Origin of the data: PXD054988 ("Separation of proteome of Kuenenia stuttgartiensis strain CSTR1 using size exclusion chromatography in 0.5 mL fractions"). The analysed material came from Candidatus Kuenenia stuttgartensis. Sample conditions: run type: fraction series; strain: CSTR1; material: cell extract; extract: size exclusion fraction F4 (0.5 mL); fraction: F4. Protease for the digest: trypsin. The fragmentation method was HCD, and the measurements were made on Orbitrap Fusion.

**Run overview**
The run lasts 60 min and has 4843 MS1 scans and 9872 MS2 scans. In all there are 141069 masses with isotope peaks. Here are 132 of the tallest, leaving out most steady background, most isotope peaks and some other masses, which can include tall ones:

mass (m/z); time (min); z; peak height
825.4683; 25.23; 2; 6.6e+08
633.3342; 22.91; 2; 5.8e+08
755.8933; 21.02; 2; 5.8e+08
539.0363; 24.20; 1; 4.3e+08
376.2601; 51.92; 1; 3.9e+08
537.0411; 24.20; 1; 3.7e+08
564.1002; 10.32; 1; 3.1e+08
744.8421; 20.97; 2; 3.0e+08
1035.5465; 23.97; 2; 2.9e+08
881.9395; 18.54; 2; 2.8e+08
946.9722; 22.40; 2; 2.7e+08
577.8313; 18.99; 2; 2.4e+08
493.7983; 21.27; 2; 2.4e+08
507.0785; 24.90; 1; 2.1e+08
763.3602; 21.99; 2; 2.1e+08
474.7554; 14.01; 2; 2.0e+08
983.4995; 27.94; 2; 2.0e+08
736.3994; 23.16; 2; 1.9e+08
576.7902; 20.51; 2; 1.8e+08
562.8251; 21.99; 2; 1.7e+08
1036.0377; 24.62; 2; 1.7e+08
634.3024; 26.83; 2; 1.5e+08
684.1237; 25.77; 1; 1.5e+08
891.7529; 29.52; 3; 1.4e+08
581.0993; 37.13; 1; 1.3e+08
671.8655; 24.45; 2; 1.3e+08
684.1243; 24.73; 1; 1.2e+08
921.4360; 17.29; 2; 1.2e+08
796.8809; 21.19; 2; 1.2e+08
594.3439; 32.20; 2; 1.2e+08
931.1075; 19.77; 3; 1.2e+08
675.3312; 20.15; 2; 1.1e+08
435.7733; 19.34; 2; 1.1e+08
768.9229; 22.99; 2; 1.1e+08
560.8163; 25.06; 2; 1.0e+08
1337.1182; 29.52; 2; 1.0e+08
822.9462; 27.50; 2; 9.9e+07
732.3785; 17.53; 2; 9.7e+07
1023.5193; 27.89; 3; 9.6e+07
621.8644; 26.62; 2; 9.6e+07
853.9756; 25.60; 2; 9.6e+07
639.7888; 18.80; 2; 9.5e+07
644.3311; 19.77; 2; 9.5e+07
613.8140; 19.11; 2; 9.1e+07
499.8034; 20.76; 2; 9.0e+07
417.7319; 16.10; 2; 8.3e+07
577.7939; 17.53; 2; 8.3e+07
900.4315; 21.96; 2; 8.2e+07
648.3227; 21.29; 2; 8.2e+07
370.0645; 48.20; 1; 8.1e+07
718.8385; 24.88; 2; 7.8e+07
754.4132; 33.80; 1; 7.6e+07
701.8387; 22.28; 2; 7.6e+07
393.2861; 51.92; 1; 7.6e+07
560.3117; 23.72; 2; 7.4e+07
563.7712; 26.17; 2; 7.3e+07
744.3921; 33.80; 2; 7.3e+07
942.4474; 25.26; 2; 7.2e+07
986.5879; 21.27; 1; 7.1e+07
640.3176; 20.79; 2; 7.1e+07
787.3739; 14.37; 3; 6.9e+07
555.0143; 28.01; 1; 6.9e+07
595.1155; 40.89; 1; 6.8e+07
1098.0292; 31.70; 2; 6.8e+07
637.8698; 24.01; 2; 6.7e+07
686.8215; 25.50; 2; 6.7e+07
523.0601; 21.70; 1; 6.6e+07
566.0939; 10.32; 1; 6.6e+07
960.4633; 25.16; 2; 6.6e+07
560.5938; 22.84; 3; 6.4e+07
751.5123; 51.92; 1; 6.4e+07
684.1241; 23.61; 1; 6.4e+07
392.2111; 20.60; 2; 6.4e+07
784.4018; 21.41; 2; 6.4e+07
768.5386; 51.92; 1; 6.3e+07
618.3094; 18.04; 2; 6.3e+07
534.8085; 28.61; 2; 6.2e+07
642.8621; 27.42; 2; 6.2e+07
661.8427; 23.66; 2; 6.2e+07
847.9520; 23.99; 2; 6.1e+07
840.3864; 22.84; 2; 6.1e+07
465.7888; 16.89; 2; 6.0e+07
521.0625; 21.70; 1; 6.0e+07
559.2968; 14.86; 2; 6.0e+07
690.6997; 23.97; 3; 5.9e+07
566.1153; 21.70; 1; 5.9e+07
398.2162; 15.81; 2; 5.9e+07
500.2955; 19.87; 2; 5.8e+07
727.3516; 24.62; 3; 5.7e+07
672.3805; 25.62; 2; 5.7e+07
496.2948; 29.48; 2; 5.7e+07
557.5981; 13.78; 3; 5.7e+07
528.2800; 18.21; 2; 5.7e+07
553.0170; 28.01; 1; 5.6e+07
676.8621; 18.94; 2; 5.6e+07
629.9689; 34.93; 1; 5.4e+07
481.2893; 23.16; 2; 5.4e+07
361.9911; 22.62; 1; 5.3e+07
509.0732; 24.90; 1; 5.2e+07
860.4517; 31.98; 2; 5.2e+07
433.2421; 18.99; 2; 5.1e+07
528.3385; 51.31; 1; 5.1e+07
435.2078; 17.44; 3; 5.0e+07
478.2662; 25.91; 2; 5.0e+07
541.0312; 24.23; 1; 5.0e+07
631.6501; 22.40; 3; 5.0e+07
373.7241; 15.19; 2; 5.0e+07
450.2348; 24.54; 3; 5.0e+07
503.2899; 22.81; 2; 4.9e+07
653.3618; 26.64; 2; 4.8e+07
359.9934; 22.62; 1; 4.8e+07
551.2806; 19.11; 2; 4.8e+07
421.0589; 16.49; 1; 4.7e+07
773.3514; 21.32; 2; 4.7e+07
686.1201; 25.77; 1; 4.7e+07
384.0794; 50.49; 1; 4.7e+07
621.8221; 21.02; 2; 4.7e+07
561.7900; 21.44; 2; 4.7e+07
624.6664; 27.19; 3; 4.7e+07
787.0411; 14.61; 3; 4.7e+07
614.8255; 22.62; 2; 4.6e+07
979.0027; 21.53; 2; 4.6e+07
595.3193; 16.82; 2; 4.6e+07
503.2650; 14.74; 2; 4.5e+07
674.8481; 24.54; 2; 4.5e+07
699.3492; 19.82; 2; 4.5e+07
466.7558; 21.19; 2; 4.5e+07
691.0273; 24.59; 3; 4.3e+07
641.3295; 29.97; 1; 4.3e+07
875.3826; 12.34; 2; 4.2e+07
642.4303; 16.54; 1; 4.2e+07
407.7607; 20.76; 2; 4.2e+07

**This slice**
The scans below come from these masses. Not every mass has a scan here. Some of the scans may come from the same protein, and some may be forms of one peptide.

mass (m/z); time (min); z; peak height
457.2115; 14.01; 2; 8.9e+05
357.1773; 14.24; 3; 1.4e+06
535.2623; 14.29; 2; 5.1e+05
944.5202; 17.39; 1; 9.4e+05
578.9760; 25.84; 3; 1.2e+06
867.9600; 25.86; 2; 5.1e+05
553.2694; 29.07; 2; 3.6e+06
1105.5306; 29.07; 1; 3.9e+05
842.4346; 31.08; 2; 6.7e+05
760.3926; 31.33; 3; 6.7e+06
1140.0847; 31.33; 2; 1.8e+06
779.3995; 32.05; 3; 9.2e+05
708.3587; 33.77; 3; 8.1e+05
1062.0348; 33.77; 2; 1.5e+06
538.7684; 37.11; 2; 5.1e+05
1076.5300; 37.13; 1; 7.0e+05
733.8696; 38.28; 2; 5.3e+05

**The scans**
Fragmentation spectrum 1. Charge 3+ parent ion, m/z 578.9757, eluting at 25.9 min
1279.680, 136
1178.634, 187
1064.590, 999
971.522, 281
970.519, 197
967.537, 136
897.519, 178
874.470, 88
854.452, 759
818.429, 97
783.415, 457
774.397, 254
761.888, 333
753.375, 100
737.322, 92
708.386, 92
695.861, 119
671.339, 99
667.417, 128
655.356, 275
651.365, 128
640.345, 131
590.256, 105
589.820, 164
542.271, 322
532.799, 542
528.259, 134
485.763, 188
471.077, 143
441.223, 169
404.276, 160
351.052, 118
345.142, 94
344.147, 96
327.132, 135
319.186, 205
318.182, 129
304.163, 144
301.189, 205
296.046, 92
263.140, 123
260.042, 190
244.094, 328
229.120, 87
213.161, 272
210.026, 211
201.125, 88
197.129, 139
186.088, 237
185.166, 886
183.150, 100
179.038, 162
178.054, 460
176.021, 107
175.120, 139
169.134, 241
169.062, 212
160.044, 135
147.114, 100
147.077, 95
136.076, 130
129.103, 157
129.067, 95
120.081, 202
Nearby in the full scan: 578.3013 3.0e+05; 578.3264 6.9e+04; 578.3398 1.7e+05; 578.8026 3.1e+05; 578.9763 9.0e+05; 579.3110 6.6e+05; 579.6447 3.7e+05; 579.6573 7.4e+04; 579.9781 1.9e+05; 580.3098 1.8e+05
Peak identities:
y1	175.120
y2	304.163
y3	441.223
y4	542.271
y5	655.356
y6	783.415
y7	854.452
y8	967.537
y9	1064.590
y9(2+)	532.799
y10	1178.634
y10(2+)	589.820
y11	1279.680
y11(2+)	640.345
y13(2+)	761.888
y14(2+)	818.429
b2	213.161
b6	671.339
y12-NH3(2+)	695.861
y13-NH3(2+)	753.375
a2	185.166
int. LD-CO	201.125
int. LD	229.120
int. DQ	244.094
int. DQT-H2O	327.132
int. DQT	345.142
First choice: VLDQTNPLAQLTHER
Probability: 0.99

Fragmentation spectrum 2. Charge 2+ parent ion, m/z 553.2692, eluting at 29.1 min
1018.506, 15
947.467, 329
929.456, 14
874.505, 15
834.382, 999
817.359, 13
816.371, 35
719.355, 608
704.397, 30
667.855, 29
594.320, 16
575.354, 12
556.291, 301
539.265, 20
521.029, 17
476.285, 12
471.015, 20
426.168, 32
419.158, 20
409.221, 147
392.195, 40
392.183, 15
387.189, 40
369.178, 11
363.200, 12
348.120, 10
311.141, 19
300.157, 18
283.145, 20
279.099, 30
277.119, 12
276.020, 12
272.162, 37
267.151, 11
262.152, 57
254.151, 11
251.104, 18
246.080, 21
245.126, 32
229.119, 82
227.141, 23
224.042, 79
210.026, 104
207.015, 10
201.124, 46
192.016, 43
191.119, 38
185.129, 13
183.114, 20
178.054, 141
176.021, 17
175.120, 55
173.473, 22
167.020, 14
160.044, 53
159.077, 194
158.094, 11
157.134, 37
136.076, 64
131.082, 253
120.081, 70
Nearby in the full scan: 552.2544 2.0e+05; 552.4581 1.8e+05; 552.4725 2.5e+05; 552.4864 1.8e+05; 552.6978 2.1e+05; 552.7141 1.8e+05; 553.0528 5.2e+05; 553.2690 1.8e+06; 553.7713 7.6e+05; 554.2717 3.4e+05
Peak identities:
y1	175.120
y2	262.152
y3	409.221
y4	556.291
y5	719.355
y6	834.382
y7	947.467
y8	1018.506
b2	159.077
b3	272.162
b4	387.189
y1-NH3	158.094
y2-NH3	245.126
y3-NH3	392.195
y4-NH3	539.265
y6-H2O	816.371
y6-NH3	817.359
y7-H2O	929.456
b3-H2O	254.151
b4-H2O	369.178
a2	131.082
int. AI-CO	157.134
int. AI	185.129
int. ID-CO	201.124
int. ID	229.119
int. DY-CO	251.104
int. DY	279.099
int. YF-CO	283.145
int. AID	300.157
int. YF	311.141
int. IDY	392.183
int. DYF	426.168
Imm-F	120.081
Imm-Y	136.076
First choice: SAIDYFFSR
Probability: 0.99

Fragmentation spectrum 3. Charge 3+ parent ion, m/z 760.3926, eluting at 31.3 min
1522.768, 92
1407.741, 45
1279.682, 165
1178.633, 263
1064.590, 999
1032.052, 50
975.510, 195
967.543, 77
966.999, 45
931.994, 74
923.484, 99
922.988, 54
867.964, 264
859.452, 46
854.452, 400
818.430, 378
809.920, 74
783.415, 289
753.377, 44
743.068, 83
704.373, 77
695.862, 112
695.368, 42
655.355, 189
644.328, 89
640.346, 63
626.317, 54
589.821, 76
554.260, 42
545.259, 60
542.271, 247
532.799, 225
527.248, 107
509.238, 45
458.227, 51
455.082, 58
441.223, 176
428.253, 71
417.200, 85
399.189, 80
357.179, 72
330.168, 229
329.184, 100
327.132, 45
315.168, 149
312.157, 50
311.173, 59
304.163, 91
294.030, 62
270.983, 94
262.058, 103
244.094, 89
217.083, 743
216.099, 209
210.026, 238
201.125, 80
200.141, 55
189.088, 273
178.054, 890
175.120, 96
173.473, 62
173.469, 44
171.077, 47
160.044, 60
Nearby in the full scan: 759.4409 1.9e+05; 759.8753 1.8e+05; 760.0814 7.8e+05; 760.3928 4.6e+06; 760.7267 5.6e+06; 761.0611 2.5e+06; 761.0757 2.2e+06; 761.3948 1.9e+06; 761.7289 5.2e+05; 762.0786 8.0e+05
Compared with scan 1, this peptide measures about 544.25 Da heavier. Recurring here: that scan's y8, y9, y9(2+), y10, y10(2+), y11, y11(2+) and y14(2+).
Peak identities:
y1	175.120
y2	304.163
y3	441.223
y4	542.271
y5	655.355
y6	783.415
y7	854.452
y8	967.543
y9	1064.590
y9(2+)	532.799
y10	1178.633
y10(2+)	589.821
y11	1279.682
y11(2+)	640.346
y12	1407.741
y12(2+)	704.373
y13	1522.768
y14(2+)	818.430
y15(2+)	867.964
y16(2+)	931.994
y17(2+)	975.510
y18(2+)	1032.052
b2	217.083
b3	330.168
b4	417.200
b5	545.259
b6	644.328
y12-H2O(2+)	695.368
y12-NH3(2+)	695.862
y13-NH3(2+)	753.377
y14-NH3(2+)	809.920
y15-NH3(2+)	859.452
y16-H2O(2+)	922.988
y16-NH3(2+)	923.484
y17-NH3(2+)	966.999
b3-H2O	312.157
b4-H2O	399.189
b5-H2O	527.248
b6-H2O	626.317
a2	189.088
int. LS	201.125
int. SQ	216.099
int. DQ	244.094
int. LSQ-H2O	311.173
int. SQV	315.168
int. LSQ	329.184
int. LDQ	357.179
int. LSQV	428.253
int. ELSQ	458.227
First choice: SELSQVLDQTNPLAQLTHER
Probability: 0.99

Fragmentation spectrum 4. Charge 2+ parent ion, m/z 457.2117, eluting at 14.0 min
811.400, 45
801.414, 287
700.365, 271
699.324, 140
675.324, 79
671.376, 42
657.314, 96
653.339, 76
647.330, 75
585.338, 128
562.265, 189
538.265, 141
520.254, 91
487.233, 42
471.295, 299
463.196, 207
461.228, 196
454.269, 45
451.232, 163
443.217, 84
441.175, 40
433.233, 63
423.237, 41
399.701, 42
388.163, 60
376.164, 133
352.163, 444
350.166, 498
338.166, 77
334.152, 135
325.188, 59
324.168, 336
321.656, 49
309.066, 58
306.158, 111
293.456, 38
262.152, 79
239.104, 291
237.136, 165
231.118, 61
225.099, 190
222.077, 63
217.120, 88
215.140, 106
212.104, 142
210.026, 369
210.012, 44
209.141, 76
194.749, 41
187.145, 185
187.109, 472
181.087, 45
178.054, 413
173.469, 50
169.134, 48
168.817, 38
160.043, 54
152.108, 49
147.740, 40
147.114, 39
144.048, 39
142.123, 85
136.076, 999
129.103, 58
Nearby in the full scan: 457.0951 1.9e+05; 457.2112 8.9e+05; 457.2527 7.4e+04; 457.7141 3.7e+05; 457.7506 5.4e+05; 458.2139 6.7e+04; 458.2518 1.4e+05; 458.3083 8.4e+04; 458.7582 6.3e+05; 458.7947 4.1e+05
Peak identities:
y2	239.104
y3	376.164
y4	463.196
y5	562.265
y6	699.324
y6(2+)	350.166
y7(2+)	399.701
b3	352.163
b4	451.232
b5	538.265
b6	675.324
b6(2+)	338.166
b3-H2O	334.152
b5-H2O	520.254
b6-H2O	657.314
a2	187.109
a3	324.168
a4	423.237
a6	647.330
int. VH-CO	209.141
int. SH	225.099
int. VH	237.136
int. SHY	388.163
int. HVSH	461.228
int. VSHY	487.233
Imm-Y	136.076
First choice: DVHVSHYG
Probability: 0.99

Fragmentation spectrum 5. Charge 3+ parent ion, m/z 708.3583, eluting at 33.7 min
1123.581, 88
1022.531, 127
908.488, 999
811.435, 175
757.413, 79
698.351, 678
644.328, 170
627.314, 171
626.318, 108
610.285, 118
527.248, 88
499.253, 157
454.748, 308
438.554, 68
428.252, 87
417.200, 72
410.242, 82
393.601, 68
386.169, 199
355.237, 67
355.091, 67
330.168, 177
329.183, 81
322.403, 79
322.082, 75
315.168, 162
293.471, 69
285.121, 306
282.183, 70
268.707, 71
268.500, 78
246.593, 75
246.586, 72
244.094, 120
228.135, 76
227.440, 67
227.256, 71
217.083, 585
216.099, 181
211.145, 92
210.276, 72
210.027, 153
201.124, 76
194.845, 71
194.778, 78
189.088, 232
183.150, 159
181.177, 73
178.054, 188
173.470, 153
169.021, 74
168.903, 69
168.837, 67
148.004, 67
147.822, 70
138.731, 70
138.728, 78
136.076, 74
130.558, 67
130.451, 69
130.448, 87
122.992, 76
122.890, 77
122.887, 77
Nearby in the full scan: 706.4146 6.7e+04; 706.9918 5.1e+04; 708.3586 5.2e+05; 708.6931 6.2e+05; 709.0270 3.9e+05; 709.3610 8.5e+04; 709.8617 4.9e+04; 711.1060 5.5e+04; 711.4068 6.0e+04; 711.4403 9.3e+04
Against scan 3, this peptide measures about 156.10 Da lighter. The peaks in common include scan 3's b2, b3, b4 and b6. Shifted by that mass: that scan's y3 to 285.121 (y2 here), y4 to 386.169 (y3 here), y5 to 499.253 (y4 here), y6 to 627.314 (y5 here), y7 to 698.351 (y6 here).
Peak identities:
y2	285.121
y3	386.169
y4	499.253
y5	627.314
y6	698.351
y7	811.435
y8	908.488
y8(2+)	454.748
y9	1022.531
y10	1123.581
y11(2+)	626.318
b2	217.083
b3	330.168
b4	417.200
b6	644.328
b7	757.413
y5-NH3	610.285
b5-H2O	527.248
a2	189.088
int. PL-CO	183.150
int. LS	201.124
int. PL	211.145
int. SQ	216.099
int. QV	228.135
int. DQ	244.094
int. PLA	282.183
int. SQV	315.168
int. LSQ	329.183
int. PLAQ	410.242
int. LSQV	428.252
First choice: SELSQVLDQTNPLAQLTHE
Probability: 0.99

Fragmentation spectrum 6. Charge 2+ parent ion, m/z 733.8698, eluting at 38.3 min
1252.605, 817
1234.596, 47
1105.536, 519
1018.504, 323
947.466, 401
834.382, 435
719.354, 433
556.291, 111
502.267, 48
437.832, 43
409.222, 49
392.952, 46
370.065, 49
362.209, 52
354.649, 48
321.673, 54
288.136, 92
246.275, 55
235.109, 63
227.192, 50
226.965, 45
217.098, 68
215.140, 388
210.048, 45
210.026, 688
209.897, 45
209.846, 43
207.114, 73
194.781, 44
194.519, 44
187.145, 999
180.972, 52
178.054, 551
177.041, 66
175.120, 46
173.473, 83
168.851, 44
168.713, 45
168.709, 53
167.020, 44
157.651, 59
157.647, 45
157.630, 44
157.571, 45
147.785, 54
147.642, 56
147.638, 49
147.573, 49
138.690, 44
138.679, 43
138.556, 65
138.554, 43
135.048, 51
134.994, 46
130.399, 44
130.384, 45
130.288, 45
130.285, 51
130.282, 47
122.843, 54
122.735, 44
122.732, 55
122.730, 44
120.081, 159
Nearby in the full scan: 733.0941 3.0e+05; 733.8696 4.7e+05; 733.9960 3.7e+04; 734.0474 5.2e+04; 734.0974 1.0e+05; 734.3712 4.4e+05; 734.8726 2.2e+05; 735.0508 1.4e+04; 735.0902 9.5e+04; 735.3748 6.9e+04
Compared with scan 2, the neutral mass is about 361.20 Da heavier. Shared peaks include that scan's y1, y3, y4, y5, y6, y7 and y8.
Peak identities:
y1	175.120
y3	409.222
y4	556.291
y5	719.354
y6	834.382
y7	947.466
y8	1018.504
y9	1105.536
y10	1252.605
b2	215.140
b3	362.209
y10-H2O	1234.596
b5-H2O	502.267
a2	187.145
int. FS-CO	207.114
int. FS-H2O	217.098
int. FS	235.109
Imm-F	120.081
First choice: TIFSAIDYFFSR
Probability: 0.99

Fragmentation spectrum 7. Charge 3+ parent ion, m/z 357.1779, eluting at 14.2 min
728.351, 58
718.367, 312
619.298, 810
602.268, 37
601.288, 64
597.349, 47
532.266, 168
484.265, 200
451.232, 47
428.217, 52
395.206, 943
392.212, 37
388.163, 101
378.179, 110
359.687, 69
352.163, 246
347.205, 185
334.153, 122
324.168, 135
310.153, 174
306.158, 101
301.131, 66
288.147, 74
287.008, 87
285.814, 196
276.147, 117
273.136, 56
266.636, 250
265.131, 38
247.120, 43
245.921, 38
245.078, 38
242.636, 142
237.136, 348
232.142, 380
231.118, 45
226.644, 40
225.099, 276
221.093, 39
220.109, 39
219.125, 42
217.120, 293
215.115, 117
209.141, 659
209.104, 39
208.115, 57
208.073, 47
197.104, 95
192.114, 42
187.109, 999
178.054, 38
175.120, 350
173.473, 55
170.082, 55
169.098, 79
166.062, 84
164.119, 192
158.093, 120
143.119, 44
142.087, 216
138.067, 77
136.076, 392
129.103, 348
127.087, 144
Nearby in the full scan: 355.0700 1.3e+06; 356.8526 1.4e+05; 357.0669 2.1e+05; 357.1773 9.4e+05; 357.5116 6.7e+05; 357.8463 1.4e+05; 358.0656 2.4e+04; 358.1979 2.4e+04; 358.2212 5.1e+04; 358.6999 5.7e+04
Relative to scan 4, the neutral mass is about 156.10 Da heavier. The peaks in common include that scan's b3 and b4. Moved by the same mass, divided by the ion's charge: scan 4's y2 to 395.206 (y3 here), y3 to 532.266 (y4 here), y4 to 619.298 (y5 here), y5 to 718.367 (y6 here), y6(2+) to 428.217 (y7(2+) here).
Peak identities:
y1	175.120
y2	232.142
y3	395.206
y4	532.266
y4(2+)	266.636
y5	619.298
y5(2+)	310.153
y6	718.367
y6(2+)	359.687
y7(2+)	428.217
y7(3+)	285.814
b3	352.163
b4	451.232
y1-NH3	158.093
y2-NH3	215.115
y3-NH3	378.179
y5-H2O	601.288
y5-NH3	602.268
b3-H2O	334.153
a2	187.109
a3	324.168
int. SH-CO	197.104
int. VH-CO	209.141
int. YG	221.093
int. SH	225.099
int. VH	237.136
int. HY-CO	273.136
int. HY	301.131
int. SHY	388.163
Imm-Y	136.076
First choice: DVHVSHYGR
Probability: 0.99

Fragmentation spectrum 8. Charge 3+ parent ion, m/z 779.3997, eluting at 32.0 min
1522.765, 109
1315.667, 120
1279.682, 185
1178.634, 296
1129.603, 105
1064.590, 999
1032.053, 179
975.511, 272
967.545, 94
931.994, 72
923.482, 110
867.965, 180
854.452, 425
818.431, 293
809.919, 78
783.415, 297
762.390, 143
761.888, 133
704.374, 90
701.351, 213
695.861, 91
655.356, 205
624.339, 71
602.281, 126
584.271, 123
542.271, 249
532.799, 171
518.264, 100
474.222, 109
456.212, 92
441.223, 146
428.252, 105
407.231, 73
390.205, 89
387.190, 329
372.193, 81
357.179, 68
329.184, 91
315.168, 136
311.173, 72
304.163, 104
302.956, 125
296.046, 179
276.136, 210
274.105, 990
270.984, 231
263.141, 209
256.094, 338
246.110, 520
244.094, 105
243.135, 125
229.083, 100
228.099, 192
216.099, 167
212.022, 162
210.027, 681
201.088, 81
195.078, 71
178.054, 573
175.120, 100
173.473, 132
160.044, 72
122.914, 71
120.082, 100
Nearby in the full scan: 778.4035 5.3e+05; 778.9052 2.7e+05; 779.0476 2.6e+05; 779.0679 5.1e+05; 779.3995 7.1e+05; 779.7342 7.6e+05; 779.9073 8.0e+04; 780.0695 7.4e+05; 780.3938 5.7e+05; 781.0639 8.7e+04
Compared with scan 3, the neutral mass is about 57.02 Da heavier. Recurring here: that scan's y11, y12(2+), y13, y14(2+), y15(2+), y16(2+), y17(2+) and y18(2+). Moved by the same mass: that scan's b2 to 274.105, b3 to 387.190, b4 to 474.222, b5 to 602.281, b6 to 701.351.
Peak identities:
y1	175.120
y2	304.163
y3	441.223
y4	542.271
y5	655.356
y6	783.415
y7	854.452
y8	967.545
y9	1064.590
y9(2+)	532.799
y10	1178.634
y11	1279.682
y12(2+)	704.374
y13	1522.765
y13(2+)	761.888
y14(2+)	818.431
y15(2+)	867.965
y16(2+)	931.994
y17(2+)	975.511
y18(2+)	1032.053
b2	274.105
b3	387.190
b4	474.222
b5	602.281
b6	701.351
y12-NH3(2+)	695.861
y14-NH3(2+)	809.919
y16-NH3(2+)	923.482
b2-H2O	256.094
b4-H2O	456.212
b5-H2O	584.271
a2	246.110
int. SQ	216.099
int. EL	243.135
int. DQ	244.094
int. LSQ-H2O	311.173
int. SQV	315.168
int. LSQ	329.184
int. LDQ	357.179
int. LSQV	428.252
y13(2+) 13C	762.390
First choice: [Carbamidomethyl]-SELSQVLDQTNPLAQLTHER
Probability: 0.75

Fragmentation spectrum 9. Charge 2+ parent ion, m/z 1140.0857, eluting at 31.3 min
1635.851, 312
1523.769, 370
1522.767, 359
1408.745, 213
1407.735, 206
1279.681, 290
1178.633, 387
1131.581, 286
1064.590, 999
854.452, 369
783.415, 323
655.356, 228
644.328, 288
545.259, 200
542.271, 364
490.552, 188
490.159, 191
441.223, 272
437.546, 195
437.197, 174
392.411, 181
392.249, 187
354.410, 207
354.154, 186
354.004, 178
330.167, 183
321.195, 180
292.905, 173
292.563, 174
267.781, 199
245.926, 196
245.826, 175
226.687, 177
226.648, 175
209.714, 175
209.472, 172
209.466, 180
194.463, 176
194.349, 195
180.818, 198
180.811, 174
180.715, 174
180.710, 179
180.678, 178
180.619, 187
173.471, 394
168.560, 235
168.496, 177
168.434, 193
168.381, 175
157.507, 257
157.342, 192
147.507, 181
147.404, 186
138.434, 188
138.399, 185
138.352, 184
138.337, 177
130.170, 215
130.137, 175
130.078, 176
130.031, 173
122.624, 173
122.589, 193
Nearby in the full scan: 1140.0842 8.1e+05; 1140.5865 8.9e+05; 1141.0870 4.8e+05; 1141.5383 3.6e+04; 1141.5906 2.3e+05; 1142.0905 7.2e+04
The same neutral mass as scan 3, in a different charge state and at about the same time. The peaks in common include that scan's y5, y6, y7, y9, y10, y11, y12 and y13.
Peak identities:
y3	441.223
y4	542.271
y5	655.356
y6	783.415
y7	854.452
y9	1064.590
y10	1178.633
y11	1279.681
y12	1407.735
y13	1522.767
y14	1635.851
b3	330.167
b5	545.259
b6	644.328
precursor-NH3(2+)	1131.581
y12 13C	1408.745
y13 13C	1523.769
First choice: SELSQVLDQTNPLAQLTHER
Probability: 0.99

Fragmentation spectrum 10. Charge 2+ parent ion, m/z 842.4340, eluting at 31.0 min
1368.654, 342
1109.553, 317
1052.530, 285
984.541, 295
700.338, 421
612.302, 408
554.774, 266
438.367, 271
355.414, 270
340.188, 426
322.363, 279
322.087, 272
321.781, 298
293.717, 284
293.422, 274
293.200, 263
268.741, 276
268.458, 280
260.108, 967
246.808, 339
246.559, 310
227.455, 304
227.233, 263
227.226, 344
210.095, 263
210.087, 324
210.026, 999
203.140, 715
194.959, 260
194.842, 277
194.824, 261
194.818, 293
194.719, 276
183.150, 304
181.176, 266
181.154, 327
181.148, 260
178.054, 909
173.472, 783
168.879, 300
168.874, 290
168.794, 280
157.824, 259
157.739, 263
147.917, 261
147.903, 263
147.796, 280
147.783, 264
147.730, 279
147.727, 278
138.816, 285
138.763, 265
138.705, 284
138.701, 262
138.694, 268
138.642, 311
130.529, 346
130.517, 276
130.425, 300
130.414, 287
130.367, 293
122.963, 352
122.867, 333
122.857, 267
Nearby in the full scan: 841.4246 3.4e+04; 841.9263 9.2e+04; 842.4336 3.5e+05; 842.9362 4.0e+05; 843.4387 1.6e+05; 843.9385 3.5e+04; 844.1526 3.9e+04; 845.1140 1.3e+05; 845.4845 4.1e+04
Peak identities:
y2	203.140
y10	984.541
b2	260.108
b6	700.338
b13	1368.654
First choice: VC[Carbamidomethyl]PIETPEGTNIGLIA
Probability: 0.65

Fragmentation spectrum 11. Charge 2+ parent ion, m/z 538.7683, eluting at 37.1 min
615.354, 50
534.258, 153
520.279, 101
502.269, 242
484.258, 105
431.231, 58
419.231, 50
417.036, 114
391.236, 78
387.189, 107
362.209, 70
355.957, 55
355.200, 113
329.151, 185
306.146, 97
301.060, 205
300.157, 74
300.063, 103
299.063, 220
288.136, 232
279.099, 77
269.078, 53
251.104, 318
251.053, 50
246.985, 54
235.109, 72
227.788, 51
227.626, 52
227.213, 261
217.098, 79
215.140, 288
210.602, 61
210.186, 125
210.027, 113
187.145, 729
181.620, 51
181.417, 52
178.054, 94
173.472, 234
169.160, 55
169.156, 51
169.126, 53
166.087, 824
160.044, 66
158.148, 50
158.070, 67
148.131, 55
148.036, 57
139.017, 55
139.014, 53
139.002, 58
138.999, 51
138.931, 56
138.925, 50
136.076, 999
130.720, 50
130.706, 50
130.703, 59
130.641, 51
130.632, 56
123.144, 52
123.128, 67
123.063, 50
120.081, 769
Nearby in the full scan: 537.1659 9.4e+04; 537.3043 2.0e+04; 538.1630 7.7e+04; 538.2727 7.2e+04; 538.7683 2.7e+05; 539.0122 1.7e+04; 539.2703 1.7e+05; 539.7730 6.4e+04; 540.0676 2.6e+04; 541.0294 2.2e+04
Compared with scan 6, this peptide measures about 390.20 Da lighter. Recurring here: scan 6's b2 and b3. Moved by the same mass: scan 6's y4 to 166.087 (y1 here), y5 to 329.151 (y2 here).
Peak identities:
y1	166.087
y2	329.151
b2	215.140
b3	362.209
b5	520.279
b4-H2O	431.231
b5-H2O	502.269
b6-H2O	615.354
a2	187.145
int. FS-H2O	217.098
int. FS	235.109
int. DY-CO	251.104
int. DY	279.099
int. FSA-H2O	288.136
int. AID	300.157
int. FSA	306.146
int. SAID	387.189
int. IFSA	419.231
Imm-F	120.081
Imm-Y	136.076
First choice: TIFSAIDYF
Probability: 0.98

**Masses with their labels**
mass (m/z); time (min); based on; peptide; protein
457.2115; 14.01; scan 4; DVHVSHYG; rpoB
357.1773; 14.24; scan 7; DVHVSHYGR; rpoB
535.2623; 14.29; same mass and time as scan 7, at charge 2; DVHVSHYGR; rpoB
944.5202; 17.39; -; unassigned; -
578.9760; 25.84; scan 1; VLDQTNPLAQLTHER; rpoB
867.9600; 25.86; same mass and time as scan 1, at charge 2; VLDQTNPLAQLTHER; rpoB
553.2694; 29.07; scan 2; SAIDYFFSR; rpoB
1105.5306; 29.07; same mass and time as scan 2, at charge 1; SAIDYFFSR; rpoB
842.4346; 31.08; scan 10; VC[Carbamidomethyl]PIETPEGTNIGLIA (uncertain); rpoB, if the peptide is right
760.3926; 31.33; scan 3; SELSQVLDQTNPLAQLTHER; rpoB
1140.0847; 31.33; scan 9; SELSQVLDQTNPLAQLTHER; rpoB
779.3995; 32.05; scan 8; [Carbamidomethyl]-SELSQVLDQTNPLAQLTHER (uncertain); rpoB, if the peptide is right
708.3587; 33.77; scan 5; SELSQVLDQTNPLAQLTHE; rpoB
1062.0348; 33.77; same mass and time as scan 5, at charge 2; SELSQVLDQTNPLAQLTHE; rpoB
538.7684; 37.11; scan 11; TIFSAIDYF; rpoB
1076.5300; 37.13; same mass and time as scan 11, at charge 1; TIFSAIDYF; rpoB
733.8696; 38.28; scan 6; TIFSAIDYFFSR; rpoB

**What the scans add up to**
- Scans 1, 2, 3, 4, 5, 6, 7, 9 and 11: 8 peptides of DNA-directed RNA polymerase subunit beta (rpoB, Q1Q128, Kuenenia stuttgartiensis). These scans cover residues 429-460 and 481-489 of its 1230 residues. Scans 8 and 10 may belong here too.